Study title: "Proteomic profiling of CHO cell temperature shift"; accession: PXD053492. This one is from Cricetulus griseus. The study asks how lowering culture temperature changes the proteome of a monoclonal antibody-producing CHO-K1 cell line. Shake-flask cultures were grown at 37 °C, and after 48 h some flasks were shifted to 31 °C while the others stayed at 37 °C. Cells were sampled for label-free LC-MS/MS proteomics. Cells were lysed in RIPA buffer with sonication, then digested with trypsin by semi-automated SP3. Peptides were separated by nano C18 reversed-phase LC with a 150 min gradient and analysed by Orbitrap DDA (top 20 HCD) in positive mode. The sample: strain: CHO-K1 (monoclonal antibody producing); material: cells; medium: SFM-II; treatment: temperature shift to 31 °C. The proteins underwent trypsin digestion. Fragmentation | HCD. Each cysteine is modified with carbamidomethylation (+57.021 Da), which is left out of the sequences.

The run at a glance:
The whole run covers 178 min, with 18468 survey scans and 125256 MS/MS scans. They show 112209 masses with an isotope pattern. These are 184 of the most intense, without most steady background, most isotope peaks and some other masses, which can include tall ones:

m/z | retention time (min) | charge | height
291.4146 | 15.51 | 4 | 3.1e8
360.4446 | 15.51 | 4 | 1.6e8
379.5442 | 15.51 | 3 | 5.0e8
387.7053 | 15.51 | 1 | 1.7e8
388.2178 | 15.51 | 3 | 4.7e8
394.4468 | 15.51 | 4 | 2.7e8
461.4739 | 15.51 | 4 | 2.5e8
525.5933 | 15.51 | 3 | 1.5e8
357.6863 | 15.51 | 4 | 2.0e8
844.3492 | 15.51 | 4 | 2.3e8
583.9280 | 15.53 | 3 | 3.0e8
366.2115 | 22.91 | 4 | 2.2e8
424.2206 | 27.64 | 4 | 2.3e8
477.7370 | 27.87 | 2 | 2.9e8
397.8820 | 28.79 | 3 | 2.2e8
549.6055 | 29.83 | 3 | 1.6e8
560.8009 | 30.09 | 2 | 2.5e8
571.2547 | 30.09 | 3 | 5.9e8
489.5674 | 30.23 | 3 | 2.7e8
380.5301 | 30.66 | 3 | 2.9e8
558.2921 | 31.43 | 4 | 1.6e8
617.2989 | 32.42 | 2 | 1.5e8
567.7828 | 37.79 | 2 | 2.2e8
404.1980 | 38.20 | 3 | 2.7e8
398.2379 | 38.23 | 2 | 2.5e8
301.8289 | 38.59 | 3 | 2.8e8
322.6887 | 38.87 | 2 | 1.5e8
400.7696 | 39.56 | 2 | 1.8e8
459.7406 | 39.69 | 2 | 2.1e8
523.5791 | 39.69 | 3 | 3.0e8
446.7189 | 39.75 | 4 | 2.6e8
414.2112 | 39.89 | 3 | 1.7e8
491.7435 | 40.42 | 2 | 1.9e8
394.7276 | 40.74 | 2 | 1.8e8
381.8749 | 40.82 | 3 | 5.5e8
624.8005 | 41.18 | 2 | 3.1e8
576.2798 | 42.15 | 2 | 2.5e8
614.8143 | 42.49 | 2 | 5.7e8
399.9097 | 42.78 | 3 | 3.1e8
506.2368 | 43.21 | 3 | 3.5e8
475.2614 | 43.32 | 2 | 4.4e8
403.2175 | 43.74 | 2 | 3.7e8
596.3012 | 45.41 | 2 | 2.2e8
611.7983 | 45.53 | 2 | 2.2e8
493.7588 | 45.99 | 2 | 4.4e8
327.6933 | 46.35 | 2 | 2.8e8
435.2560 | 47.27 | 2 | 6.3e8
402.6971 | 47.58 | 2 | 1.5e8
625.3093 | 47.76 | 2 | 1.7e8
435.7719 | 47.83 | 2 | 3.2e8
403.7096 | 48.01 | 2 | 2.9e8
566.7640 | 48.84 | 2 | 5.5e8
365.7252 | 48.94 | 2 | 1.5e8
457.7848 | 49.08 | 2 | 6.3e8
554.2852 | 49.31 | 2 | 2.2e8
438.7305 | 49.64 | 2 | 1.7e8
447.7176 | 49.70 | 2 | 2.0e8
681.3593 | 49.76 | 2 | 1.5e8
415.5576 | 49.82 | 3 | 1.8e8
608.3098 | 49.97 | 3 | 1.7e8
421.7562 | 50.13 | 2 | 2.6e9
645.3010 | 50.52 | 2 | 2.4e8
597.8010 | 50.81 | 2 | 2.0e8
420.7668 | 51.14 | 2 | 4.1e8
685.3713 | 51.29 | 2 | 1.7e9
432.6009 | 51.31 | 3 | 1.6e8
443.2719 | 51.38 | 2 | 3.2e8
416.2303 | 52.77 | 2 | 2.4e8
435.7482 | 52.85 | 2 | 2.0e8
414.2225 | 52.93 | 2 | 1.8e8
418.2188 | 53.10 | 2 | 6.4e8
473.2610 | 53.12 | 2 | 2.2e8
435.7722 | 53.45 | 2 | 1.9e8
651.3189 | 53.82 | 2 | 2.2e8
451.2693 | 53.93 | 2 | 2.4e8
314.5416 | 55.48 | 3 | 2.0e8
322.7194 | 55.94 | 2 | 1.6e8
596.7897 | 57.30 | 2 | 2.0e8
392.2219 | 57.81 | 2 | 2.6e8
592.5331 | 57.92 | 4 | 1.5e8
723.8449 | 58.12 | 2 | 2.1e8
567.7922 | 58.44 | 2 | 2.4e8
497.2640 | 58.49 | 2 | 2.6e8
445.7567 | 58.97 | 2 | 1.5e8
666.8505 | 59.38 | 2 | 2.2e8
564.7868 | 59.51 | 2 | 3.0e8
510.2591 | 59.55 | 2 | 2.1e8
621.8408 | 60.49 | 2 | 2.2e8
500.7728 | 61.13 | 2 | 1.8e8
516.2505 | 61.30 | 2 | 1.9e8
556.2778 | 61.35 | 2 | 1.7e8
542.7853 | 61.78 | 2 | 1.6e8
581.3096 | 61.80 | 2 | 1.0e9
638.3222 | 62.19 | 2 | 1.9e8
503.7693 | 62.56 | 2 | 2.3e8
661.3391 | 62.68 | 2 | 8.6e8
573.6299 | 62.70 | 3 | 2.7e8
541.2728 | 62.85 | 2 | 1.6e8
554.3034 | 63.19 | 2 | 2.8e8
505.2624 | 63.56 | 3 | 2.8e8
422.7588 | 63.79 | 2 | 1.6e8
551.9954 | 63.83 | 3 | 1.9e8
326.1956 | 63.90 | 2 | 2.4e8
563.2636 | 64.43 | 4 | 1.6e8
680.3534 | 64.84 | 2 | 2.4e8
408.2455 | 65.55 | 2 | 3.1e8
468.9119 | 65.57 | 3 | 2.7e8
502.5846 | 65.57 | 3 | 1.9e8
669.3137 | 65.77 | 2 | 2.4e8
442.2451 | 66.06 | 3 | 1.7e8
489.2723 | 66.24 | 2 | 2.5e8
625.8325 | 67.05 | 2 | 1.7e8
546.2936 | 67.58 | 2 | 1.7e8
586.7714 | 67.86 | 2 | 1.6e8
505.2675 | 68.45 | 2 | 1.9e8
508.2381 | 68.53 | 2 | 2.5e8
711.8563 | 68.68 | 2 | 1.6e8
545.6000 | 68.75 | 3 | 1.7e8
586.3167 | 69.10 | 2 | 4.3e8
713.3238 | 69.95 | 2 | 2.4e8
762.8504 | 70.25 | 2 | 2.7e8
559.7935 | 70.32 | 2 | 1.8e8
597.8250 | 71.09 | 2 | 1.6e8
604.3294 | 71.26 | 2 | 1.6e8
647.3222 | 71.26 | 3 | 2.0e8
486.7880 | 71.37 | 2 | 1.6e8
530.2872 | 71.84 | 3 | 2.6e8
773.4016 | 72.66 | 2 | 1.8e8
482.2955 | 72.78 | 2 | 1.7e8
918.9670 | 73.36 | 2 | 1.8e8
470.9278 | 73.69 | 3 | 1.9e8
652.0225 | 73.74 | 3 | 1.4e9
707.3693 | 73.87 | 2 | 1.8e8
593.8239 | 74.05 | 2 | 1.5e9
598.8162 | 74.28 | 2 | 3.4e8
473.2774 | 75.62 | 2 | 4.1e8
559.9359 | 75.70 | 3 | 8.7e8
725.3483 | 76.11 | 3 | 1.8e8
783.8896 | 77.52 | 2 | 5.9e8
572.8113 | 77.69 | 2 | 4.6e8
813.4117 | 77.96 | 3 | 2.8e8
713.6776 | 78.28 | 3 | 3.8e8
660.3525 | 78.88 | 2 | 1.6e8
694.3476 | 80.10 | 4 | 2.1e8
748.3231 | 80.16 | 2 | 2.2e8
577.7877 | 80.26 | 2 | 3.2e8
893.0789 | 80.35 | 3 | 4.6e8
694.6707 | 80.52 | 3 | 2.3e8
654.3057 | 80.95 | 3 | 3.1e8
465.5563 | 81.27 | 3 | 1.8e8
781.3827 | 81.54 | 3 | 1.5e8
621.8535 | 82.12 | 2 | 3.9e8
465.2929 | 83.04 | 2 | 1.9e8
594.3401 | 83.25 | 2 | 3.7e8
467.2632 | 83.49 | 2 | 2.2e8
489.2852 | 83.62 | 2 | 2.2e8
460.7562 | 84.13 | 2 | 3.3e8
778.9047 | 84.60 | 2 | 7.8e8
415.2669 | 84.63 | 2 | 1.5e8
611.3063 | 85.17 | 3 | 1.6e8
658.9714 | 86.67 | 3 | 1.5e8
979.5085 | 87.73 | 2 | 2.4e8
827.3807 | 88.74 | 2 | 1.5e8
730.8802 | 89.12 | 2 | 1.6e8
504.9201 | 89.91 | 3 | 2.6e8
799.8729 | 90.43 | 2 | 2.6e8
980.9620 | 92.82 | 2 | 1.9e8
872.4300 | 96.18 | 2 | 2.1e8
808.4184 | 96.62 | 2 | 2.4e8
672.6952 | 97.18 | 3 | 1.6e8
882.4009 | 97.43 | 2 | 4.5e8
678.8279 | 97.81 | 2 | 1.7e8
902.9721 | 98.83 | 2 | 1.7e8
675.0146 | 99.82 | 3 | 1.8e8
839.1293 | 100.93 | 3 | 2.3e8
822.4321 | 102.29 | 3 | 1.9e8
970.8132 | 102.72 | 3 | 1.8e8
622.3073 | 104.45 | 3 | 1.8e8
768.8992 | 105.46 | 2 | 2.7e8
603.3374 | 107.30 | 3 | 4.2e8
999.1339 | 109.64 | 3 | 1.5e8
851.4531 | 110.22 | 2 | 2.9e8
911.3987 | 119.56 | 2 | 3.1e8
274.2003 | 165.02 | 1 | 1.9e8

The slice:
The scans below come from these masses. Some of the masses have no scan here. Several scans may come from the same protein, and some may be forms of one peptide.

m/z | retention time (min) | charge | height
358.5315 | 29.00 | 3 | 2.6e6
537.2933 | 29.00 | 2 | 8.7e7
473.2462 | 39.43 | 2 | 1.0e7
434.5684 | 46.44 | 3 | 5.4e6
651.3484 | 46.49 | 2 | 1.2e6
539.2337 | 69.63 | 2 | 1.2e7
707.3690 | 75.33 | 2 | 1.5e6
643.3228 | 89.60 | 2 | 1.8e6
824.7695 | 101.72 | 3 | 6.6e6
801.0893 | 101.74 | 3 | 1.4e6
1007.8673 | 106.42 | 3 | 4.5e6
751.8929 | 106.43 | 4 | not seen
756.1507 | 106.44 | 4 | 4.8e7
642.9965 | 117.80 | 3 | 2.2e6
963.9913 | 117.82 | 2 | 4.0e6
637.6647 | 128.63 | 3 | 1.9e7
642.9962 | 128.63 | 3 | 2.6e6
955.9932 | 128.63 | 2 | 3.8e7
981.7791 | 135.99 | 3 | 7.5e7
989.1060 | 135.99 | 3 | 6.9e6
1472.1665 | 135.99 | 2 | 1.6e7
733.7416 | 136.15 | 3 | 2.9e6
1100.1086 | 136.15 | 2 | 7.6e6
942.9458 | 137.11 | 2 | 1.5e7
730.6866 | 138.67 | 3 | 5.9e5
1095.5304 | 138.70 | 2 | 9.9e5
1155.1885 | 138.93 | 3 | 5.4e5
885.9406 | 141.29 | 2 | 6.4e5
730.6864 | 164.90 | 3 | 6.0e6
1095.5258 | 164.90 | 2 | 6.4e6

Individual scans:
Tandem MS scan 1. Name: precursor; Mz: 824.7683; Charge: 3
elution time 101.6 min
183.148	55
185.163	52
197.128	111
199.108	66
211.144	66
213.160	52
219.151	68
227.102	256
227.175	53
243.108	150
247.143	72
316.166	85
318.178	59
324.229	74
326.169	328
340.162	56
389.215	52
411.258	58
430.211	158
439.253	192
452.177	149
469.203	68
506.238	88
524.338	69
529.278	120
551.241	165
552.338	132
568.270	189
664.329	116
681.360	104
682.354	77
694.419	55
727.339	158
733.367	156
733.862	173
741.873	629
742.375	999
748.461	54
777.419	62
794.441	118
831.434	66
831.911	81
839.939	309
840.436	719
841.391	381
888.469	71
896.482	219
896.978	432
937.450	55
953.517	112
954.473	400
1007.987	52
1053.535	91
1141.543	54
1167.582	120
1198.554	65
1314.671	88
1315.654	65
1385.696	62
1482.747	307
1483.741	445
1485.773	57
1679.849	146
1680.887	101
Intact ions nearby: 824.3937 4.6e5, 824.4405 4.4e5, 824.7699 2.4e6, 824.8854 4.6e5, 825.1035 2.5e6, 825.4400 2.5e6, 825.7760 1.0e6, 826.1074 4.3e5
Leading candidate: AGNPEVILPVPAFNVINGGSHAGNK [0.99]
Source protein: phosphopyruvate hydratase (LOC113830659, A0A9J7JD91)
Identified fragments:
318.178,y3
389.215,y4
727.339,y8
841.391,y9
954.473,y10
1053.535,y11
1167.582,y12
1314.671,y13
1385.696,y14
1482.747,y15
741.873,y15^2
839.939,y17^2
896.482,y18^2
243.108,b3
340.162,b4
469.203,b5
568.270,b6
681.360,b7
794.441,b8
937.450,y10-17
733.367,y15-17^2
831.434,y17-17^2
452.177,b5-17
551.241,b6-17
664.329,b7-17
777.419,b8-17
183.148,int(LP-28)
185.163,int(VI-28)
197.128,int(PV)
199.108,int(PE-28)
211.144,int(LP)
213.160,int(VI)
227.102,int(PE)
227.175,int(IL)
316.166,int(PAF)
324.229,int(ILP)
326.169,int(PEV)
430.211,int(PAFN)
439.253,int(PEVI)
529.278,int(PAFNV)
552.338,int(PEVIL)
742.375,y15^2 M+1
896.978,y18^2 M+1
1483.741,y15 M+1

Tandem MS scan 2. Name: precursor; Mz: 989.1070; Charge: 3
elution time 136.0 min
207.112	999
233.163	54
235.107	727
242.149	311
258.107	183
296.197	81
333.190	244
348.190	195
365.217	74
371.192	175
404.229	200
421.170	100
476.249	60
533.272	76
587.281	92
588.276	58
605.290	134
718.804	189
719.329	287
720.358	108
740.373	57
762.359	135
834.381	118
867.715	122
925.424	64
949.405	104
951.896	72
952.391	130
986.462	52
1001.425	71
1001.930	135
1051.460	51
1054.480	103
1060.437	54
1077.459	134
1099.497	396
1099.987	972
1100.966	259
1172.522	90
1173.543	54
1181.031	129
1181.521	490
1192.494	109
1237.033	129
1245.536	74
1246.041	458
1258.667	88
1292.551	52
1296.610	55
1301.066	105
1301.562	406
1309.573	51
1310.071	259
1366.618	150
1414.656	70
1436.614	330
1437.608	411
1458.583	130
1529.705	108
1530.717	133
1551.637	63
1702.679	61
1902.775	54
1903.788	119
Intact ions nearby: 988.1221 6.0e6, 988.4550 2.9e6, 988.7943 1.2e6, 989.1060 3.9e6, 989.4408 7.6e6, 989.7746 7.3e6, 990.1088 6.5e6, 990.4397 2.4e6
Leading candidate: SFIQEYPVVSIEDPFDQDDWEAWK, carrying a sodium ion in place of a proton (+21.982 Da) at an undetermined site [0.90]
Source protein: phosphopyruvate hydratase (LOC113830659, A0A9J7JD91)
Identified fragments:
333.190,y2
404.229,y3
533.272,y4
834.381,y6
949.405,y7
1077.459,y8
1192.494,y9
1436.614,y11
718.804,y11^2
1551.637,y12
1702.679,y13
1902.775,y15
951.896,y15^2
1001.425,y16^2
1099.497,y18^2
1181.031,y19^2
1245.536,y20^2
1309.573,y21^2
235.107,b2
348.190,b3
476.249,b4
605.290,b5
1529.705,b13
1060.437,y8-17
1172.522,y19-17^2
1237.033,y20-17^2
1301.066,y21-17^2
587.281,b5-18
588.276,b5-17
207.112,a2
242.149,int(IQ)
258.107,int(QE)
296.197,int(PVV)
371.192,int(IQE)
421.170,int(QEY)
952.391,y15^2 M+1
1001.930,y16^2 M+1
1437.608,y11 M+1
1530.717,b13 M+1
1903.788,y15 M+1

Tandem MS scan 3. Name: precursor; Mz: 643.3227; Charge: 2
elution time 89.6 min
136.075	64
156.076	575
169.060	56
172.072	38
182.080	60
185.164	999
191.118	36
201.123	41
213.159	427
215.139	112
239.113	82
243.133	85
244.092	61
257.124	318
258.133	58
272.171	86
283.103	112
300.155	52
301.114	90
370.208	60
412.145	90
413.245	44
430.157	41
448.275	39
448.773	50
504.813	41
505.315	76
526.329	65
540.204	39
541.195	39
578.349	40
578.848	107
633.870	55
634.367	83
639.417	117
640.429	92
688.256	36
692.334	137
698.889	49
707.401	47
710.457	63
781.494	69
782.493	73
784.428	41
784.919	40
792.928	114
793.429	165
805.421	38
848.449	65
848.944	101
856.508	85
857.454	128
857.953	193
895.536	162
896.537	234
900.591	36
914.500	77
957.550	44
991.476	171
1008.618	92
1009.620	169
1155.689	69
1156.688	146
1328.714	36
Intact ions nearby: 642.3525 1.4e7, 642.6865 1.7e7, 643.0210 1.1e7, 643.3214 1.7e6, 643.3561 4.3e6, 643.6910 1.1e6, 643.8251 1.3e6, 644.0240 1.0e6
Leading candidate: HITPDQLADLY [0.50]
Source protein: phosphopyruvate hydratase (LOC113830659, A0A9J7JD91), if the peptide is right
Identified fragments:
182.080,y1
692.334,b6
805.421,b7
991.476,b9
136.075,Y immonium

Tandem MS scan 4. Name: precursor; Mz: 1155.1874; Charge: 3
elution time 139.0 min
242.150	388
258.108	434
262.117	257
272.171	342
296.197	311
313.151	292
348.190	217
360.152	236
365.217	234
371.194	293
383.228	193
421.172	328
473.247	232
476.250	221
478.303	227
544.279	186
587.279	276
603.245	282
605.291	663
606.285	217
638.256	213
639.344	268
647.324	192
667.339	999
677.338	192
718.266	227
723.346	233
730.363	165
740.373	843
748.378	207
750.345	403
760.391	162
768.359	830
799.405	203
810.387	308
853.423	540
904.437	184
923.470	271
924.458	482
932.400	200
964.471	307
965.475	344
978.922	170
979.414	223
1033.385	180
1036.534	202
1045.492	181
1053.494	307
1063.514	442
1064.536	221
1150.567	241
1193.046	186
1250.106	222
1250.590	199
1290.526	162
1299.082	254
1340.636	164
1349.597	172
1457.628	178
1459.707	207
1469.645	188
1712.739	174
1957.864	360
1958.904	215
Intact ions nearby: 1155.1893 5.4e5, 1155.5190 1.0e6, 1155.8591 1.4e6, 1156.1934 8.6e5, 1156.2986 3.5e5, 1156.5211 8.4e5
Relative to scan 2, this peptide measures about 498.24 Da heavier. Shared peaks include scan 2's b3, b4 and b5.
Leading candidate: SFIQEYPVVSIEDPFDQDDWEAWKNFTAS [0.90]
Source protein: phosphopyruvate hydratase (LOC113830659, A0A9J7JD91)
Identified fragments:
667.339,y6
853.423,y7
924.458,y8
1053.494,y9
1469.645,y12
1712.739,y14
978.922,y16^2
348.190,b3
476.250,b4
605.291,b5
768.359,b6
964.471,b8
1150.567,b10
587.279,b5-18
750.345,b6-18
296.197,int(PVV)
360.152,int(DPF)
371.194,int(IQE)
383.228,int(PVVS)
421.172,int(QEY)
718.266,int(PFDQDD)
965.475,b8 M+1

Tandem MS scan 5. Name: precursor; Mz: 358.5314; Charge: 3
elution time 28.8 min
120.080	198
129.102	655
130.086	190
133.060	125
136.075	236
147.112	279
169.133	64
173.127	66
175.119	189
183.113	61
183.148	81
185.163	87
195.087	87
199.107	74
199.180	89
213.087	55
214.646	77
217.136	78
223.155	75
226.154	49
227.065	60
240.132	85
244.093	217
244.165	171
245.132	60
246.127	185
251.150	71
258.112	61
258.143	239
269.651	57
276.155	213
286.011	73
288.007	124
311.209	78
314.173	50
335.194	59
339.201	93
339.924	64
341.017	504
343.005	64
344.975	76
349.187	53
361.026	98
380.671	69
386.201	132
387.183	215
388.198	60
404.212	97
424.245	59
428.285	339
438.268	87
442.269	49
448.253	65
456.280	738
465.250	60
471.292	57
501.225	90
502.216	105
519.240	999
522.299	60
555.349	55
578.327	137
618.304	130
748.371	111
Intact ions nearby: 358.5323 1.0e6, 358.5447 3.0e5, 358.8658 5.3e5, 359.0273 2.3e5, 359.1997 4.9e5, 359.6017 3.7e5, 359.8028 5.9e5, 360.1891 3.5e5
Leading candidate: KLDVVDQEK [0.99]
Source protein: phosphopyruvate hydratase (LOC113830659, A0A9J7JD91)
Identified fragments:
147.112,y1
276.155,y2
404.212,y3
519.240,y4
618.304,y5
456.280,b4
555.349,b5
129.102,y1-18
130.086,y1-17
258.143,y2-18
386.201,y3-18
387.183,y3-17
501.225,y4-18
502.216,y4-17
339.201,b3-18
438.268,b4-18
428.285,a4

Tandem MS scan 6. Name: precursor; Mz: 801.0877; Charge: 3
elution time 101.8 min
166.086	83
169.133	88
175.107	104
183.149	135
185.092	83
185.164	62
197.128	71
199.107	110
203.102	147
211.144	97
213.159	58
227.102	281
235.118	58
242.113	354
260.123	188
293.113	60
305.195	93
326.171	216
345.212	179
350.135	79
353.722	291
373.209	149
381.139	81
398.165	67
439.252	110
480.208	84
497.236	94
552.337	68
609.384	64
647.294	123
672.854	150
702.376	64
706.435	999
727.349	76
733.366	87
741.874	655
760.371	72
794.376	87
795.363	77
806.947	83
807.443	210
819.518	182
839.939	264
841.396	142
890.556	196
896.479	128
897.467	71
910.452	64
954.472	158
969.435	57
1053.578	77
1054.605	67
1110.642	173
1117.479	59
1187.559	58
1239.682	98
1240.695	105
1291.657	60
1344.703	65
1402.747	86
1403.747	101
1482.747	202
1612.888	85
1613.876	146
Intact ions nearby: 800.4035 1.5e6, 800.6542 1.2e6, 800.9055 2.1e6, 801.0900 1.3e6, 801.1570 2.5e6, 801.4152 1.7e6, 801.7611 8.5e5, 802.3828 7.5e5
Compared with scan 1, this peptide measures about 71.04 Da lighter. The two peak together, so the shorter may have broken off the longer in the ion source. Recurring here: scan 1's y8, y9, y10, y15, y15^2, y17^2 and y18^2. Shifted by that mass: scan 1's b5 to 398.165 (b4 here), b6 to 497.236 (b5 here).
Leading candidate: GNPEVILPVPAFNVINGGSHAGNK [0.90]
Source protein: phosphopyruvate hydratase (LOC113830659, A0A9J7JD91)
Identified fragments:
727.349,y8
841.396,y9
954.472,y10
1482.747,y15
741.874,y15^2
839.939,y17^2
896.479,y18^2
398.165,b4
497.236,b5
733.366,y15-17^2
381.139,b4-17
480.208,b5-17
326.171,int(PEV)
439.252,int(PEVI)
552.337,int(PEVIL)

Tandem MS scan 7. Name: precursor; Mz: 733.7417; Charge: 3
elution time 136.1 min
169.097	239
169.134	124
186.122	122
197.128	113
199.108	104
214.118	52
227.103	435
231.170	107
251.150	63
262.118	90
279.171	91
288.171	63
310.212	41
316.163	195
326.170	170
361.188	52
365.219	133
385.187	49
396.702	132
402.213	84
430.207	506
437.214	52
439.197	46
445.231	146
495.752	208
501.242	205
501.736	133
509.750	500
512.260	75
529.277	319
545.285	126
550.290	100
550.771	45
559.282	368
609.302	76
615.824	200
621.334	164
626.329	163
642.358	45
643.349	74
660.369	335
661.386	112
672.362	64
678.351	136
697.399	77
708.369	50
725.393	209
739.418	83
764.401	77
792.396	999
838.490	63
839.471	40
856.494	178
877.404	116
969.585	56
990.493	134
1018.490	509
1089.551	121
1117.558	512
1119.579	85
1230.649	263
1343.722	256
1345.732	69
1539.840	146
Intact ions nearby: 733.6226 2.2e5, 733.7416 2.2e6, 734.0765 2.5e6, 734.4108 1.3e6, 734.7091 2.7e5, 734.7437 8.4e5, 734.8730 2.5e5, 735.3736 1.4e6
Leading candidate: HIADLAGNPEVILPVPAFNVI [0.99]
Source protein: phosphopyruvate hydratase (LOC113830659, A0A9J7JD91)
Identified fragments:
231.170,y2
660.369,y6
856.494,y8
969.585,y9
251.150,b2
437.214,b4
550.290,b5
621.334,b6
678.351,b7
792.396,b8
396.702,b8^2
445.231,b9^2
1018.490,b10
509.750,b10^2
1117.558,b11
559.282,b11^2
1230.649,b12
615.824,b12^2
1343.722,b13
672.362,b13^2
1539.840,b15
643.349,y6-17
839.471,y8-17
501.242,b10-17^2
550.771,b11-17^2
764.401,a8
990.493,a10
169.097,int(PA)
169.134,int(PV-28)
186.122,int(NV-28)
197.128,int(PV)
199.108,int(PE-28)
214.118,int(NV)
227.103,int(PE)
262.118,int(FN)
310.212,int(LPV)
316.163,int(PAF)
326.170,int(PEV)
361.188,int(FNV)
365.219,int(PVPA)
430.207,int(PAFN)
529.277,int(PAFNV)
626.329,int(PVPAFN)

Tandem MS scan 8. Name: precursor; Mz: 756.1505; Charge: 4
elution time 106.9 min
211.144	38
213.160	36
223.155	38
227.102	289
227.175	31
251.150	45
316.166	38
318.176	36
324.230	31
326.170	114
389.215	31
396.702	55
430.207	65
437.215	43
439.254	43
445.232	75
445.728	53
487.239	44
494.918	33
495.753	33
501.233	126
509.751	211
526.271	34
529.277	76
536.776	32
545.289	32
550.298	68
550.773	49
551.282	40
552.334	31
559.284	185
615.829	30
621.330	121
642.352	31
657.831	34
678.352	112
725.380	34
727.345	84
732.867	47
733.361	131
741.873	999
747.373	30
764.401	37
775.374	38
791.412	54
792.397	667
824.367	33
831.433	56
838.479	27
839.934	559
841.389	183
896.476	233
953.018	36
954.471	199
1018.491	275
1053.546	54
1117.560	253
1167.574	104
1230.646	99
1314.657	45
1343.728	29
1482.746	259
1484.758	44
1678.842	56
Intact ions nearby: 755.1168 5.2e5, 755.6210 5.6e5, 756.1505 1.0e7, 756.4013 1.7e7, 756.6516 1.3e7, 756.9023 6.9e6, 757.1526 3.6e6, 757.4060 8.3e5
Compared with scan 1, the neutral mass is about 549.29 Da heavier. Recurring here: that scan's y10, y11, y12, y13, y15, y15^2, y17^2 and y18^2. Moved by the same mass: that scan's b3 to 792.397 (b8 here), b5 to 1018.491 (b10 here), b6 to 1117.560 (b11 here), b7 to 1230.646 (b12 here), b8 to 1343.728 (b13 here).
Leading candidate: HIADLAGNPEVILPVPAFNVINGGSHAGNK [0.99]
Source protein: phosphopyruvate hydratase (LOC113830659, A0A9J7JD91)
Identified fragments:
318.176,y3
389.215,y4
526.271,y5
727.345,y8
841.389,y9
954.471,y10
1053.546,y11
1167.574,y12
1314.657,y13
657.831,y13^2
1482.746,y15
741.873,y15^2
494.918,y15^3
791.412,y16^2
839.934,y17^2
896.476,y18^2
953.018,y19^2
251.150,b2
437.215,b4
550.298,b5
621.330,b6
678.352,b7
792.397,b8
396.702,b8^2
445.232,b9^2
1018.491,b10
509.751,b10^2
1117.560,b11
559.284,b11^2
1230.646,b12
615.829,b12^2
1343.728,b13
824.367,y9-17
732.867,y15-18^2
733.361,y15-17^2
775.374,b8-17
501.233,b10-17^2
550.773,b11-17^2
223.155,a2
764.401,a8
211.144,int(LP)
213.160,int(VI)
227.102,int(PE)
227.175,int(IL)
316.166,int(PAF)
324.230,int(ILP)
326.170,int(PEV)
430.207,int(PAFN)
439.254,int(PEVI)
529.277,int(PAFNV)
552.334,int(PEVIL)

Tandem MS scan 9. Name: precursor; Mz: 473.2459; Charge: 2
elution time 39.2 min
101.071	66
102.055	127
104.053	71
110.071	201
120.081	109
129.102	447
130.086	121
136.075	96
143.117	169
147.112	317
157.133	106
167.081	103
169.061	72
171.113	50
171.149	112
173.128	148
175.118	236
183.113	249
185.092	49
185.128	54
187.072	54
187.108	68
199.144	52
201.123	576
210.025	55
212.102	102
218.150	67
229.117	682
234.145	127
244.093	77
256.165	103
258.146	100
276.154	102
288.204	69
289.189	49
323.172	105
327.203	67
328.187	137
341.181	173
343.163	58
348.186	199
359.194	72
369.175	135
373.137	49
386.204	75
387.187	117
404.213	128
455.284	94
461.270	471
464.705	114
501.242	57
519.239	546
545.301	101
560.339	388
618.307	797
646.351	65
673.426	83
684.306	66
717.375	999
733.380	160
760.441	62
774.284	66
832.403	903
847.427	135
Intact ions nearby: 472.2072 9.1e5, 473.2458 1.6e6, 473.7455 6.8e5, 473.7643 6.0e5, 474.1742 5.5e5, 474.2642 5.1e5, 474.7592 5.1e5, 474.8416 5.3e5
Compared with scan 5, this peptide measures about 128.10 Da lighter. Shared peaks include that scan's y1, y2, y3, y4 and y5. Shifted by that mass: scan 5's b4 to 328.187 (b3 here).
Leading candidate: LDVVDQEK [0.99]
Source protein: phosphopyruvate hydratase (LOC113830659, A0A9J7JD91)
Identified fragments:
147.112,y1
276.154,y2
404.213,y3
519.239,y4
618.307,y5
717.375,y6
359.194,y6^2
832.403,y7
229.117,b2
328.187,b3
129.102,y1-18
130.086,y1-17
258.146,y2-18
386.204,y3-18
387.187,y3-17
201.123,a2
171.149,int(VV-28)
199.144,int(VV)
244.093,int(DQ)
343.163,int(VDQ)
373.137,int(DQE)
101.071,Q immonium
102.055,E immonium

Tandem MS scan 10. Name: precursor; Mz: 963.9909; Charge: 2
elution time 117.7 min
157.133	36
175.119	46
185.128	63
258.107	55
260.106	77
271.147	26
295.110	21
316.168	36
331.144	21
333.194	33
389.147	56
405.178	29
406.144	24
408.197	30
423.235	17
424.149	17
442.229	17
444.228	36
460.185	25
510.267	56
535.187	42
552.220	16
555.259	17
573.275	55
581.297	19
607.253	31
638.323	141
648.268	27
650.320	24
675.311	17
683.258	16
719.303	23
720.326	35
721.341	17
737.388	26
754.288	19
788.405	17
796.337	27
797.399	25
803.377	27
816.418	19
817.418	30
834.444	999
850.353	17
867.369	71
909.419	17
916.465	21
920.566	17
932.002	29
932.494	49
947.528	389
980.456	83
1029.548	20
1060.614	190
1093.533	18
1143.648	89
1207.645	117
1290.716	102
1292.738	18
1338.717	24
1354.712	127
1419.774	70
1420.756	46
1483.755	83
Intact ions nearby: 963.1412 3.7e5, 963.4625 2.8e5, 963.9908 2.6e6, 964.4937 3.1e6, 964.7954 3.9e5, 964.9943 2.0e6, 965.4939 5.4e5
Leading candidate: LAMQEFM(ox)ILPVGASTFR [0.99]
Source protein: phosphopyruvate hydratase (LOC113830659, A0A9J7JD91)
Identified fragments:
175.119,y1
423.235,y3
510.267,y4
581.297,y5
638.323,y6
737.388,y7
834.444,y8
947.528,y9
1060.614,y10
1207.645,y11
1354.712,y12
1483.755,y13
185.128,b2
316.168,b3
444.228,b4
573.275,b5
720.326,b6
867.369,b7
980.456,b8
1093.533,b9
817.418,y8-17
1143.648,y11-64
1290.716,y12-64
797.399,y14-18^2
555.259,b5-18
803.377,b7-64
850.353,b7-17
157.133,a2
258.107,int(QE)
260.106,int(MQ)
295.110,int(FM(ox))
331.144,int(AMQ)
389.147,int(MQE)
405.178,int(QEF)
406.144,int(EFM(ox)-18)
408.197,int(FM(ox)I)
424.149,int(EFM(ox))
460.185,int(AMQE)

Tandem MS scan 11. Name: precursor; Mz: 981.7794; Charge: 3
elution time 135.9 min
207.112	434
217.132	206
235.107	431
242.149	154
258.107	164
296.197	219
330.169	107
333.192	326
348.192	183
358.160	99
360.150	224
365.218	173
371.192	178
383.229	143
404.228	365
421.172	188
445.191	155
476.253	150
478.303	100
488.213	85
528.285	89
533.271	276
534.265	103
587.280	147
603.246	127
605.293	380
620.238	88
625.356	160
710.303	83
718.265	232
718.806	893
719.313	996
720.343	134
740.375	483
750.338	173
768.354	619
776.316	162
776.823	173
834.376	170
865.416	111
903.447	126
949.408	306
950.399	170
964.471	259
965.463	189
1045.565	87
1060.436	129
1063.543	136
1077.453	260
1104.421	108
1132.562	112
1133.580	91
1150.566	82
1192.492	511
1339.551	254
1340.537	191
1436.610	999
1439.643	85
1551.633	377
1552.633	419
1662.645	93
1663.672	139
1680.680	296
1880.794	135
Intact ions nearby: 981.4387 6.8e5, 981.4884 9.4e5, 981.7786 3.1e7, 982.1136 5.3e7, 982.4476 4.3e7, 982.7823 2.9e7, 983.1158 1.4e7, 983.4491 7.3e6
Compared with scan 2, the neutral mass is about 21.98 Da lighter. Recurring here: scan 2's y4, y6, y7, y8, y9, y11, y11^2 and y12. Moved by the same mass: scan 2's y13 to 1680.680, y15 to 1880.794.
Leading candidate: SFIQEYPVVSIEDPFDQDDWEAWK [0.99]
Source protein: phosphopyruvate hydratase (LOC113830659, A0A9J7JD91)
Identified fragments:
333.192,y2
404.228,y3
533.271,y4
834.376,y6
949.408,y7
1077.453,y8
1192.492,y9
1339.551,y10
1436.610,y11
718.806,y11^2
1551.633,y12
776.316,y12^2
1680.680,y13
1880.794,y15
235.107,b2
348.192,b3
476.253,b4
605.293,b5
768.354,b6
865.416,b7
964.471,b8
1063.543,b9
1150.566,b10
1060.436,y8-17
710.303,y11-17^2
1663.672,y13-17
587.280,b5-18
750.338,b6-18
1132.562,b10-18
207.112,a2
242.149,int(IQ)
258.107,int(QE)
296.197,int(PVV)
358.160,int(IED)
371.192,int(IQE)
383.229,int(PVVS)
421.172,int(QEY)
445.191,int(SIED)
488.213,int(PFDQ)
625.356,int(PVVSIE)
718.265,int(PFDQDD)
719.313,y11^2 M+1
776.823,y12^2 M+1
1552.633,y12 M+1

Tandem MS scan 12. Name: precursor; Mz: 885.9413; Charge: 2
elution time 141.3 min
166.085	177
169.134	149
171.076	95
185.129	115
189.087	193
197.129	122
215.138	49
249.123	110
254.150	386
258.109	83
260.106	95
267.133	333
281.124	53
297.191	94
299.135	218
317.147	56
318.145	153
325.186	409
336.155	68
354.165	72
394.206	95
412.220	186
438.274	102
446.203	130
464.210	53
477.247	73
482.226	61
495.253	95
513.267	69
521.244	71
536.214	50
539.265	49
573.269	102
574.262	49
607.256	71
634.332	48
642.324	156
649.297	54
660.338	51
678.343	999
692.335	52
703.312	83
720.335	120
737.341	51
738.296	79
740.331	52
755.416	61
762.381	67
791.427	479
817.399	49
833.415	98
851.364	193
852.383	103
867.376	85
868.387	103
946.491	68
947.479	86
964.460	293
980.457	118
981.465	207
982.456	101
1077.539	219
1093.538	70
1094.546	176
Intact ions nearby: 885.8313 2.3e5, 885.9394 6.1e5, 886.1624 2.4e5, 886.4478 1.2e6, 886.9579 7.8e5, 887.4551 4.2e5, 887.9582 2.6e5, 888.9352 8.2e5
Relative to scan 10, this peptide measures about 156.10 Da lighter. Recurring here: scan 10's b2, b5, b6, b7, b8 and b9. Shifted by that mass: that scan's y3 to 267.133 (y2 here), y4 to 354.165 (y3 here), y6 to 482.226 (y5 here), y8 to 678.343 (y7 here), y9 to 791.427 (y8 here).
Leading candidate: LAMQEFM(ox)ILPVGASTF [0.99]
Source protein: phosphopyruvate hydratase (LOC113830659, A0A9J7JD91)
Identified fragments:
166.085,y1
267.133,y2
354.165,y3
482.226,y5
678.343,y7
791.427,y8
185.129,b2
573.269,b5
720.335,b6
867.376,b7
980.457,b8
1093.538,b9
249.123,y2-18
336.155,y3-18
464.210,y5-18
660.338,y7-18
703.312,b6-17
254.150,int(PVG)
317.147,int(GAST)
325.186,int(PVGA)
412.220,int(PVGAS)
513.267,int(PVGAST)
536.214,int(MQEF)

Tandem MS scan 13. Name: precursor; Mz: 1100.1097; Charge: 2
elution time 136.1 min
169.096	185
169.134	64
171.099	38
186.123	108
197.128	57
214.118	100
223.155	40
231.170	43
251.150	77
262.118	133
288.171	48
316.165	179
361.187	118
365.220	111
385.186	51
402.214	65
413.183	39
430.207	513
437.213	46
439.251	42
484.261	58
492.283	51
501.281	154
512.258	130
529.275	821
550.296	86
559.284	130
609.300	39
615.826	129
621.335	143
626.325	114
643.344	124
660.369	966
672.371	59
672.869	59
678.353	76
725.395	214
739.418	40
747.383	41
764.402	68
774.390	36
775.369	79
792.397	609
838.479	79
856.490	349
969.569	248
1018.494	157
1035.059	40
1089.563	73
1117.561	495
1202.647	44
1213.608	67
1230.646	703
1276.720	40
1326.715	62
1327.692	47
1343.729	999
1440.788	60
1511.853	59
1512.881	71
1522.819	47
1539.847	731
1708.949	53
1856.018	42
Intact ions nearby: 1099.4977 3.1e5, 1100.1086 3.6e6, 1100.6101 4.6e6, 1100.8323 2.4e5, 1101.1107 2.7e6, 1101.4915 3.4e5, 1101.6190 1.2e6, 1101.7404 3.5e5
The same neutral mass as scan 7, at another charge and at about the same time. Recurring here: that scan's b12^2, b13, b13^2, b15, y2, y6, y8 and y9.
Leading candidate: HIADLAGNPEVILPVPAFNVI [0.99]
Source protein: phosphopyruvate hydratase (LOC113830659, A0A9J7JD91)
Identified fragments:
231.170,y2
492.283,y4
660.369,y6
856.490,y8
969.569,y9
251.150,b2
437.213,b4
550.296,b5
621.335,b6
678.353,b7
792.397,b8
1018.494,b10
1117.561,b11
559.284,b11^2
1230.646,b12
615.826,b12^2
1343.729,b13
672.371,b13^2
1440.788,b14
1539.847,b15
643.344,y6-17
774.390,b8-18
775.369,b8-17
1213.608,b12-17
1522.819,b15-17
223.155,a2
764.402,a8
1089.563,a11
1202.647,a12
1511.853,a15
169.096,int(PA)
169.134,int(PV-28)
186.123,int(NV-28)
197.128,int(PV)
214.118,int(NV)
262.118,int(FN)
316.165,int(PAF)
361.187,int(FNV)
365.220,int(PVPA)
430.207,int(PAFN)
439.251,int(PEVI)
529.275,int(PAFNV)
626.325,int(PVPAFN)
672.869,b13^2 M+1

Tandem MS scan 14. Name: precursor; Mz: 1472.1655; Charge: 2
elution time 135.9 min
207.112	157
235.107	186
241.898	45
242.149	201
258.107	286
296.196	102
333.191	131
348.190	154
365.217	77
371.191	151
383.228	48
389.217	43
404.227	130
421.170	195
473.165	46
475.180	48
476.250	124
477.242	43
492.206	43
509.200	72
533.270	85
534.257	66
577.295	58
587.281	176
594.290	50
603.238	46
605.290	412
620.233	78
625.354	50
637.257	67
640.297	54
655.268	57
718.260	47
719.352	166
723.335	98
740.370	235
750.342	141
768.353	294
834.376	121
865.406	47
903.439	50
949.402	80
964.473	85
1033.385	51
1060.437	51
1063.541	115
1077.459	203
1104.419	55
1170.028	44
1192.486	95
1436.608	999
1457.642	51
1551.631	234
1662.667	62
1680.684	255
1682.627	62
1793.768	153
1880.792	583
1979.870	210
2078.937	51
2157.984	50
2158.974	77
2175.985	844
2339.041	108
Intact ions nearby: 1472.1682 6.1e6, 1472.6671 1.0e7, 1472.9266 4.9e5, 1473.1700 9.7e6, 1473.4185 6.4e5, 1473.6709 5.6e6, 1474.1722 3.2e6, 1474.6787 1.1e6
The same neutral mass as scan 11, at another charge and at about the same time. The peaks in common include that scan's y6, y7, y8, y9, y11, y12, y13 and y15.
Leading candidate: SFIQEYPVVSIEDPFDQDDWEAWK [0.99]
Source protein: phosphopyruvate hydratase (LOC113830659, A0A9J7JD91)
Identified fragments:
333.191,y2
404.227,y3
533.270,y4
719.352,y5
834.376,y6
949.402,y7
1077.459,y8
1192.486,y9
1436.608,y11
1551.631,y12
1680.684,y13
1793.768,y14
1880.792,y15
1979.870,y16
2078.937,y17
2175.985,y18
2339.041,y19
1170.028,y19^2
235.107,b2
348.190,b3
476.250,b4
605.290,b5
768.353,b6
865.406,b7
964.473,b8
1063.541,b9
1060.437,y8-17
1662.667,y13-18
2157.984,y18-18
587.281,b5-18
750.342,b6-18
207.112,a2
577.295,a5
242.149,int(IQ)
258.107,int(QE)
296.196,int(PVV)
371.191,int(IQE)
383.228,int(PVVS)
389.217,int(FIQ)
421.170,int(QEY)
475.180,int(DPFD)
534.257,int(IQEY)
603.238,int(PFDQD)
625.354,int(PVVSIE)
2158.974,y18-18 M+1

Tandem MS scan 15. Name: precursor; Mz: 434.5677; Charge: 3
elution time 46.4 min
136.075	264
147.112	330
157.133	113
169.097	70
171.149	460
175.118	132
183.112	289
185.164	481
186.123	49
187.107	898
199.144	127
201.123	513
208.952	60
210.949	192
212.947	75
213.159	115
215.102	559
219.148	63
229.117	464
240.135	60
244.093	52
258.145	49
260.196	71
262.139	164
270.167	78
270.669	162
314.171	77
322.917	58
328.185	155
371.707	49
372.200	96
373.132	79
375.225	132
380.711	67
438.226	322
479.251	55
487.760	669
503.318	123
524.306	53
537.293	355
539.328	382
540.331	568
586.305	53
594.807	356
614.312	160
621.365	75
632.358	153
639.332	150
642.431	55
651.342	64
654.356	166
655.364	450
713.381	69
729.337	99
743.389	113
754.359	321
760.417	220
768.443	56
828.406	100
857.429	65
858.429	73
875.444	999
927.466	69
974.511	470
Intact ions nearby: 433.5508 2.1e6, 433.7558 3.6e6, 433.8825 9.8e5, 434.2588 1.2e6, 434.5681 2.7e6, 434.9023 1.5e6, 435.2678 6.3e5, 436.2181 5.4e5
Relative to scan 9, this peptide measures about 356.20 Da heavier. The peaks in common include that scan's b2, b3 and y1. Shifted by that mass, divided by the ion's charge: that scan's y2 to 632.358 (y5 here), y3 to 760.417 (y6 here), y4 to 875.444 (y7 here), y5 to 974.511 (y8 here), y6^2 to 537.293 (y9^2 here).
Leading candidate: LDVVDQEKIDK [0.99]
Source protein: phosphopyruvate hydratase (LOC113830659, A0A9J7JD91)
Identified fragments:
147.112,y1
262.139,y2
375.225,y3
503.318,y4
632.358,y5
760.417,y6
380.711,y6^2
875.444,y7
438.226,y7^2
974.511,y8
487.760,y8^2
537.293,y9^2
594.807,y10^2
229.117,b2
328.185,b3
927.466,b8
743.389,y6-17
371.707,y6-18^2
372.200,y6-17^2
857.429,y7-18
479.251,y8-17^2
201.123,a2
171.149,int(VV-28)
187.107,int(DV-28)
199.144,int(VV)
215.102,int(DV)
240.135,int(EK-18)
244.093,int(DQ)
258.145,int(EK)
314.171,int(DVV)
373.132,int(DQE)

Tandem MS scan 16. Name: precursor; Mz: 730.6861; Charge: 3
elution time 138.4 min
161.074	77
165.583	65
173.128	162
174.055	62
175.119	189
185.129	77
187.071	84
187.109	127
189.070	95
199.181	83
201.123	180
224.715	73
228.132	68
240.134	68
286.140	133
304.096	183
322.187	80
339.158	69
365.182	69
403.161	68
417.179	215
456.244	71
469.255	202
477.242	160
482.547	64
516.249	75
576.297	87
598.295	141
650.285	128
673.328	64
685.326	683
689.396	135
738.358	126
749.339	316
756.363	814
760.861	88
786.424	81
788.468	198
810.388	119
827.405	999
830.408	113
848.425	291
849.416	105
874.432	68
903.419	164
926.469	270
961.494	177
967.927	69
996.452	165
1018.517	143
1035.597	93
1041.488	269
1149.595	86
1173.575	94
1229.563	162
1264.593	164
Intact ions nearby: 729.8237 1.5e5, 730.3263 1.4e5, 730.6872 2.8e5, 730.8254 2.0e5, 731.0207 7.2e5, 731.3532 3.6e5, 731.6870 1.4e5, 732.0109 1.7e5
Leading candidate: AGYTEQVVIGMDVAASEFFR [0.99]
Source protein: phosphopyruvate hydratase (LOC113830659, A0A9J7JD91)
Identified fragments:
175.119,y1
322.187,y2
469.255,y3
598.295,y4
685.326,y5
756.363,y6
827.405,y7
926.469,y8
1041.488,y9
1229.563,y11
650.285,b6
749.339,b7
848.425,b8
961.494,b9
1018.517,b10
1264.593,b12
738.358,y6-18
810.388,y7-17
830.408,b8-18
161.074,int(GM-28)
189.070,int(GM)
228.132,int(QV)
286.140,int(DVA)
304.096,int(GMD)
403.161,int(GMDV)
417.179,int(IGMD)
456.244,int(EQVV)

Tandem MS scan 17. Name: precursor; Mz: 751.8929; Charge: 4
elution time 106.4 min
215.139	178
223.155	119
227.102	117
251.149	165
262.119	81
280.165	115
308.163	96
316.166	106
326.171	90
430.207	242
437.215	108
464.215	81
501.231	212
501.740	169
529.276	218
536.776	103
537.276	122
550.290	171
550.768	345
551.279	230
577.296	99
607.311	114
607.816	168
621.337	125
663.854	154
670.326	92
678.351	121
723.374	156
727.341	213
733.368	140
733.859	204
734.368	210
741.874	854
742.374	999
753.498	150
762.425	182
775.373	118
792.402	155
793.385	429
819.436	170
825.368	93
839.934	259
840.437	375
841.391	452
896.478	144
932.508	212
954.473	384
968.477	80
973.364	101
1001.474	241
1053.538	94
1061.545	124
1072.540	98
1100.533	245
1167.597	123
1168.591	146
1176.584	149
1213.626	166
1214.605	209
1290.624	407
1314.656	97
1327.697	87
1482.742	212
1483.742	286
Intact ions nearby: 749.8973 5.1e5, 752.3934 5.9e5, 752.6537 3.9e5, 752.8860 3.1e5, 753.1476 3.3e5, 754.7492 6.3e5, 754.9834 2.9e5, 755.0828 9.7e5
Relative to scan 8, this peptide measures about 17.03 Da lighter. Recurring here: scan 8's y10, y11, y12, y13, y15, y15^2, y17^2 and y18^2. Moved by the same mass, divided by the ion's charge: scan 8's b8 to 775.373, b10 to 1001.474, b10^2 to 501.231, b11 to 1100.533, b11^2 to 550.768.
Leading candidate: HIADLAGN(-nh3)PEVILPVPAFNVINGGSHAGNK [0.50]
Source protein: phosphopyruvate hydratase (LOC113830659, A0A9J7JD91), if the peptide is right
Identified fragments:
670.326,y7
727.341,y8
841.391,y9
954.473,y10
1053.538,y11
1167.597,y12
1314.656,y13
1482.742,y15
741.874,y15^2
839.934,y17^2
896.478,y18^2
251.149,b2
437.215,b4
550.290,b5
621.337,b6
678.351,b7
775.373,b8
1001.474,b10
501.231,b10^2
1100.533,b11
550.768,b11^2
1213.626,b12
607.311,b12^2
663.854,b13^2
733.368,y15-17^2
223.155,a2
1072.540,a11
227.102,int(PE)
262.119,int(FN)
316.166,int(PAF)
326.171,int(PEV)
430.207,int(PAFN)
529.276,int(PAFNV)
607.816,b12^2 M+1
742.374,y15^2 M+1
840.437,y17^2 M+1
1168.591,y12 M+1
1483.742,y15 M+1

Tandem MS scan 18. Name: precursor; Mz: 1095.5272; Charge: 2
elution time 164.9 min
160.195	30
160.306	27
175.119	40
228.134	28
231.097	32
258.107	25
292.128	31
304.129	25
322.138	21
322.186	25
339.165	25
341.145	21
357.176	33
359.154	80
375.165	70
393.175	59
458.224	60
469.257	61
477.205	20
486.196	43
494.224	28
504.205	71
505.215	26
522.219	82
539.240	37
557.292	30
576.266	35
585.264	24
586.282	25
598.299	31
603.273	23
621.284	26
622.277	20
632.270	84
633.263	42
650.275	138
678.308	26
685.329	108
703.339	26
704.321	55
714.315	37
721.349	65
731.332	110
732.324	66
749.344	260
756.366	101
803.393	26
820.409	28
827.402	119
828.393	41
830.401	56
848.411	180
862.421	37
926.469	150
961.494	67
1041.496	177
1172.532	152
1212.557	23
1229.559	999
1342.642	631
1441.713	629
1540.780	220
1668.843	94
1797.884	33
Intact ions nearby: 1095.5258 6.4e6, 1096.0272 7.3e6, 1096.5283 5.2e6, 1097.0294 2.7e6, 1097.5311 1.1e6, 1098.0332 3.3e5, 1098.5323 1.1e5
Same neutral mass as scan 16, in a different charge state, but 26 min later. Shared peaks include scan 16's y3, y4, y5, y6, y7, y8, y9 and y11.
Leading candidate: AGYTEQVVIGMDVAASEFFR [0.99]
Source protein: phosphopyruvate hydratase (LOC113830659, A0A9J7JD91)
Identified fragments:
175.119,y1
322.186,y2
469.257,y3
598.299,y4
685.329,y5
756.366,y6
827.402,y7
926.469,y8
1041.496,y9
1172.532,y10
1229.559,y11
1342.642,y12
1441.713,y13
1540.780,y14
1668.843,y15
1797.884,y16
292.128,b3
393.175,b4
522.219,b5
650.275,b6
749.344,b7
848.411,b8
961.494,b9
375.165,b4-18
504.205,b5-18
632.270,b6-18
731.332,b7-18
732.324,b7-17
830.401,b8-18
494.224,a5
622.277,a6
721.349,a7
228.134,int(QV)
231.097,int(TE)
258.107,int(EQ)
304.129,int(GYT-18)
322.138,int(GYT)
339.165,int(EQV-18)
341.145,int(TEQ-18)
357.176,int(EQV)
359.154,int(TEQ)
458.224,int(TEQV)

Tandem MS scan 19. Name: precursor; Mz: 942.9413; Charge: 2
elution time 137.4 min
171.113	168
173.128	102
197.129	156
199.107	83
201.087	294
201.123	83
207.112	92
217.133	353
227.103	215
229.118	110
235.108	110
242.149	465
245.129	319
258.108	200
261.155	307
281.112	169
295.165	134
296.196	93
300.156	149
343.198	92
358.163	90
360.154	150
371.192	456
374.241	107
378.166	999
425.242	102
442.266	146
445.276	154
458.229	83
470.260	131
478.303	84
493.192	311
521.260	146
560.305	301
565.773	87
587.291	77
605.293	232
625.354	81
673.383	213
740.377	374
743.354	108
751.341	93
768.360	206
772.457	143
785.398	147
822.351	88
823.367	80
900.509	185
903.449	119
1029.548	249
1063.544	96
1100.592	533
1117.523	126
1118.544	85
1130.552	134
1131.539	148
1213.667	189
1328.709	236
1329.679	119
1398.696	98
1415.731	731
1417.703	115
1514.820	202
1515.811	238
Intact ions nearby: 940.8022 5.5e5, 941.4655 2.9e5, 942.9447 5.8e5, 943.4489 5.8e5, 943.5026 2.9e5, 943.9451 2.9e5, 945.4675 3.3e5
Compared with scan 11, this peptide measures about 1058.45 Da lighter. Shared peaks include that scan's b2, b5, b6 and b9. Moved by the same mass: scan 11's y11 to 378.166 (y3 here), y12 to 493.192 (y4 here), y15 to 822.351 (y7 here).
Leading candidate: SFIQEYPVVSIEDPFD [0.90]
Source protein: phosphopyruvate hydratase (LOC113830659, A0A9J7JD91)
Identified fragments:
281.112,y2
378.166,y3
493.192,y4
822.351,y7
235.108,b2
605.293,b5
768.360,b6
1063.544,b9
360.154,y3-18
207.112,a2
296.196,int(PVV)
358.163,int(IED)
371.192,int(IQE)
625.354,int(PVVSIE)

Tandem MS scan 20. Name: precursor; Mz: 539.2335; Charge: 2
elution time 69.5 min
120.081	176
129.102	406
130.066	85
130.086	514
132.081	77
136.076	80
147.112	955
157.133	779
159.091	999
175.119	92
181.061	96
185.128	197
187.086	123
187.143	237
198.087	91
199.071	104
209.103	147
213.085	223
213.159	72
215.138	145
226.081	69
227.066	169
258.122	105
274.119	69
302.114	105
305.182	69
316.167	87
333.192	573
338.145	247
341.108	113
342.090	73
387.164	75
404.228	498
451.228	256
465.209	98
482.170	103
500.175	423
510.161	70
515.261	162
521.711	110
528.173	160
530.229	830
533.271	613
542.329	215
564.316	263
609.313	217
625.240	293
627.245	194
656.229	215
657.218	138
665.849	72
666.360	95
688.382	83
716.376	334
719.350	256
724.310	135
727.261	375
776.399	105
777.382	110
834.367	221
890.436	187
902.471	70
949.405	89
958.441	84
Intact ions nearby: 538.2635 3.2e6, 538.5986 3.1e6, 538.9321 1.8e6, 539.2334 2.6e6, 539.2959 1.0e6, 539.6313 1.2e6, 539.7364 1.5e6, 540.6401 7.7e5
Against scan 11, this peptide measures about 1865.86 Da lighter. Shared peaks include that scan's y2, y3, y4 and y7.
Leading candidate: QDDWEAWK [0.99]
Source protein: phosphopyruvate hydratase (LOC113830659, A0A9J7JD91)
Identified fragments:
147.112,y1
333.192,y2
404.228,y3
533.271,y4
719.350,y5
949.405,y7
129.102,y1-18
130.086,y1-17
316.167,y2-17
515.261,y4-18
226.081,b2-18
227.066,b2-17
341.108,b3-18
342.090,b3-17
528.173,b4-17
656.229,b5-18
657.218,b5-17
727.261,b6-18
530.229,p-18^2
258.122,int(AW)
274.119,int(DW-28)
302.114,int(DW)
387.164,int(WEA)
159.091,W immonium

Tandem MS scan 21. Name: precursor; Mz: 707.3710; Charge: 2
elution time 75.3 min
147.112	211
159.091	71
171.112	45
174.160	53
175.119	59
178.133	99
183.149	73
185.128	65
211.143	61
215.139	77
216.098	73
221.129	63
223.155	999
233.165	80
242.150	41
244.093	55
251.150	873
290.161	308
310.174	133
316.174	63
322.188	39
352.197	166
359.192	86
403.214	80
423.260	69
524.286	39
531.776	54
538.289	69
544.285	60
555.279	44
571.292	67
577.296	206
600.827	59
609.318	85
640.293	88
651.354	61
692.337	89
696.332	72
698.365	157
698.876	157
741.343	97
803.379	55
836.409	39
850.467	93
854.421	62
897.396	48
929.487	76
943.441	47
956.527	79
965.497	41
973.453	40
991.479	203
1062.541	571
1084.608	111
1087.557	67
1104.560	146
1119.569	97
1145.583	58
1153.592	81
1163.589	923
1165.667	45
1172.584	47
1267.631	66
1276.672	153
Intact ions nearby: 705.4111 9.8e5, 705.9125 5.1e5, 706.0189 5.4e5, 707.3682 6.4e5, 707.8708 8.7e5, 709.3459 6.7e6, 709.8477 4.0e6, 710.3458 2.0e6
Leading candidate: HITPDQLADLYK [0.99]
Source protein: phosphopyruvate hydratase (LOC113830659, A0A9J7JD91)
Identified fragments:
147.112,y1
310.174,y2
423.260,y3
538.289,y4
609.318,y5
850.467,y7
965.497,y8
1062.541,y9
531.776,y9^2
1163.589,y10
1276.672,y11
251.150,b2
352.197,b3
692.337,b6
403.214,b7^2
991.479,b9
1104.560,b10
1267.631,b11
1145.583,y10-18
1087.557,b10-17
223.155,a2
698.365,p-18^2
185.128,int(LA)
215.139,int(IT)
216.098,int(DQ-28)
242.150,int(QL)
244.093,int(DQ)
640.293,int(PDQLAD)

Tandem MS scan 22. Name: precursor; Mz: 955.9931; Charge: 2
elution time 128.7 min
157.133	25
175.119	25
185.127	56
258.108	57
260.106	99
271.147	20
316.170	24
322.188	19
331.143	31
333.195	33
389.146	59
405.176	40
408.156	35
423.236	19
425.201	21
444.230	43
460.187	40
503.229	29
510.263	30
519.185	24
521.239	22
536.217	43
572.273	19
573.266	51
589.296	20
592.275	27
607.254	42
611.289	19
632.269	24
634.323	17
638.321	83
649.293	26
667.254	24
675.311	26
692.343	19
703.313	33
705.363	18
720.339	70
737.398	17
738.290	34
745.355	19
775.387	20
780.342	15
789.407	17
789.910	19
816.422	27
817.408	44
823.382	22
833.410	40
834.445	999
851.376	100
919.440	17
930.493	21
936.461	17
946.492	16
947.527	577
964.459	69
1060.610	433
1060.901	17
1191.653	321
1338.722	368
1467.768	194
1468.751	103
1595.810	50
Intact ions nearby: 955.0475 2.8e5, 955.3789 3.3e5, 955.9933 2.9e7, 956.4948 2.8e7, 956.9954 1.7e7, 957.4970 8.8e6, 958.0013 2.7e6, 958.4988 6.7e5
Compared with scan 10, the neutral mass is about 16.00 Da lighter. Shared peaks include that scan's y1, y3, y4, y6, y7, y8, y9 and y10. Shifted by that mass: scan 10's b7 to 851.376, b8 to 964.459, y11 to 1191.653, y12 to 1338.722, y13 to 1467.768.
Leading candidate: LAMQEFMILPVGASTFR [0.99]
Source protein: phosphopyruvate hydratase (LOC113830659, A0A9J7JD91)
Identified fragments:
175.119,y1
322.188,y2
423.236,y3
510.263,y4
638.321,y6
737.398,y7
834.445,y8
947.527,y9
1060.610,y10
1191.653,y11
1338.722,y12
1467.768,y13
1595.810,y14
185.127,b2
316.170,b3
444.230,b4
573.266,b5
720.339,b6
851.376,b7
964.459,b8
816.422,y8-18
817.408,y8-17
930.493,y9-17
789.407,y14-18^2
789.910,y14-17^2
703.313,b6-17
157.133,a2
692.343,a6
823.382,a7
936.461,a8
258.108,int(QE)
260.106,int(MQ)
331.143,int(AMQ)
389.146,int(MQE)
405.176,int(QEF)
408.156,int(EFM)
460.187,int(AMQE)
521.239,int(EFMI)
536.217,int(MQEF)

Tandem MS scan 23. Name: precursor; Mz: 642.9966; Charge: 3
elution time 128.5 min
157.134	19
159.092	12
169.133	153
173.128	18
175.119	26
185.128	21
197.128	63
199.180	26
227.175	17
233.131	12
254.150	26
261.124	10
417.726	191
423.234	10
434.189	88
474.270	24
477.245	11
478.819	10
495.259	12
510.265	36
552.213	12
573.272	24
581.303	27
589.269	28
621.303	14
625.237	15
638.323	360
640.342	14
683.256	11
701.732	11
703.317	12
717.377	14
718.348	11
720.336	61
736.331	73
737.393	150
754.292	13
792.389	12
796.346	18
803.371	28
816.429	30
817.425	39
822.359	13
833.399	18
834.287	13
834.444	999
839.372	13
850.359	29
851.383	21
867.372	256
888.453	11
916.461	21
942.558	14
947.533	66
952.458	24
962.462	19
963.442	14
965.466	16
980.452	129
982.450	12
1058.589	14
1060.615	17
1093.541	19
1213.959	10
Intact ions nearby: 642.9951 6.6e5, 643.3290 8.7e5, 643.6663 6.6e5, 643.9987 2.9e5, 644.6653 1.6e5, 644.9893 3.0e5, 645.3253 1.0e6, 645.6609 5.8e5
The same neutral mass as scan 10, at another charge, but 11 min later. Recurring here: scan 10's y3, y4, y5, y6, y7, y8, y9 and y10.
Leading candidate: LAMQEFM(ox)ILPVGASTFR [0.70]; else LAM(ox)QEFMILPVGASTFR [0.30]
The doubt is over which residue is modified.
Source protein: phosphopyruvate hydratase (LOC113830659, A0A9J7JD91)
Identified fragments for the first candidate:
175.119,y1
423.234,y3
510.265,y4
581.303,y5
638.323,y6
737.393,y7
834.444,y8
417.726,y8^2
947.533,y9
474.270,y9^2
1060.615,y10
185.128,b2
573.272,b5
720.336,b6
867.372,b7
980.452,b8
1093.541,b9
621.303,y6-17
816.429,y8-18
817.425,y8-17
703.317,b6-17
803.371,b7-64
916.461,b8-64
157.134,a2
839.372,a7
952.458,a8
169.133,int(PV-28)
197.128,int(PV)
199.180,int(IL-28)
227.175,int(IL)
233.131,int(M(ox)I-28)
254.150,int(PVG)
261.124,int(M(ox)I)
552.213,int(QEFM(ox))

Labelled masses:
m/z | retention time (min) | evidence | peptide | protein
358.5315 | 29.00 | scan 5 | KLDVVDQEK | phosphopyruvate hydratase (A0A9J7JD91)
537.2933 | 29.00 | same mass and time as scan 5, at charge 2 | KLDVVDQEK | phosphopyruvate hydratase (A0A9J7JD91)
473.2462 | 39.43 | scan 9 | LDVVDQEK | phosphopyruvate hydratase (A0A9J7JD91)
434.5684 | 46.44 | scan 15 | LDVVDQEKIDK | phosphopyruvate hydratase (A0A9J7JD91)
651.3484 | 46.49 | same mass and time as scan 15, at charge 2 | LDVVDQEKIDK | phosphopyruvate hydratase (A0A9J7JD91)
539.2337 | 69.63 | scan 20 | QDDWEAWK | phosphopyruvate hydratase (A0A9J7JD91)
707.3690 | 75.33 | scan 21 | HITPDQLADLYK | phosphopyruvate hydratase (A0A9J7JD91)
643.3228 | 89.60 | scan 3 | HITPDQLADLY (uncertain) | phosphopyruvate hydratase (A0A9J7JD91), if the peptide is right
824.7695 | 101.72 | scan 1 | AGNPEVILPVPAFNVINGGSHAGNK | phosphopyruvate hydratase (A0A9J7JD91)
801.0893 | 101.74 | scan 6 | GNPEVILPVPAFNVINGGSHAGNK | phosphopyruvate hydratase (A0A9J7JD91)
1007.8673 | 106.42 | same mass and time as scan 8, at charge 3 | HIADLAGNPEVILPVPAFNVINGGSHAGNK | phosphopyruvate hydratase (A0A9J7JD91)
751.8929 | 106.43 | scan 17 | HIADLAGN(-nh3)PEVILPVPAFNVINGGSHAGNK (uncertain) | phosphopyruvate hydratase (A0A9J7JD91), if the peptide is right
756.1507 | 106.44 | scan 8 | HIADLAGNPEVILPVPAFNVINGGSHAGNK | phosphopyruvate hydratase (A0A9J7JD91)
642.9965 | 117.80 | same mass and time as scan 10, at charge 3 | LAMQEFM(ox)ILPVGASTFR | phosphopyruvate hydratase (A0A9J7JD91)
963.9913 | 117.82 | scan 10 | LAMQEFM(ox)ILPVGASTFR | phosphopyruvate hydratase (A0A9J7JD91)
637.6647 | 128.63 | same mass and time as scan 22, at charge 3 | LAMQEFMILPVGASTFR | phosphopyruvate hydratase (A0A9J7JD91)
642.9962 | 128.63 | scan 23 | LAMQEFM(ox)ILPVGASTFR (site uncertain) | phosphopyruvate hydratase (A0A9J7JD91)
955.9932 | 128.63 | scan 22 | LAMQEFMILPVGASTFR | phosphopyruvate hydratase (A0A9J7JD91)
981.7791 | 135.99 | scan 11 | SFIQEYPVVSIEDPFDQDDWEAWK | phosphopyruvate hydratase (A0A9J7JD91)
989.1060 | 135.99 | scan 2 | SFIQEYPVVSIEDPFDQDDWEAWK plus a sodium ion in place of a proton (+21.982 Da), site not determined | phosphopyruvate hydratase (A0A9J7JD91)
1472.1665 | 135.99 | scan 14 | SFIQEYPVVSIEDPFDQDDWEAWK | phosphopyruvate hydratase (A0A9J7JD91)
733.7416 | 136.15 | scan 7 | HIADLAGNPEVILPVPAFNVI | phosphopyruvate hydratase (A0A9J7JD91)
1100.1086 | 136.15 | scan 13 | HIADLAGNPEVILPVPAFNVI | phosphopyruvate hydratase (A0A9J7JD91)
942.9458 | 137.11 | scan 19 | SFIQEYPVVSIEDPFD | phosphopyruvate hydratase (A0A9J7JD91)
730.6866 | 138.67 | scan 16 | AGYTEQVVIGMDVAASEFFR | phosphopyruvate hydratase (A0A9J7JD91)
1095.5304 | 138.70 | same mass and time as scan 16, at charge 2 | AGYTEQVVIGMDVAASEFFR | phosphopyruvate hydratase (A0A9J7JD91)
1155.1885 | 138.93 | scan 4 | SFIQEYPVVSIEDPFDQDDWEAWKNFTAS | phosphopyruvate hydratase (A0A9J7JD91)
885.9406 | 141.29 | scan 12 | LAMQEFM(ox)ILPVGASTF | phosphopyruvate hydratase (A0A9J7JD91)
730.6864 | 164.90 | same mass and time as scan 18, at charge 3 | AGYTEQVVIGMDVAASEFFR | phosphopyruvate hydratase (A0A9J7JD91)
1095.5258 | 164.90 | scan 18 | AGYTEQVVIGMDVAASEFFR | phosphopyruvate hydratase (A0A9J7JD91)

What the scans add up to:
- Scans 1, 2, 4, 5, 6, 7, 8, 9, 10, 11, 12, 13, 14, 15, 16, 18, 19, 20, 21, 22 and 23: 15 peptides of phosphopyruvate hydratase (LOC113830659, A0A9J7JD91). These scans cover residues 81-92, 133-179, 234-253 and 270-310 of its 434 residues. Scans 3 and 17 may belong here too.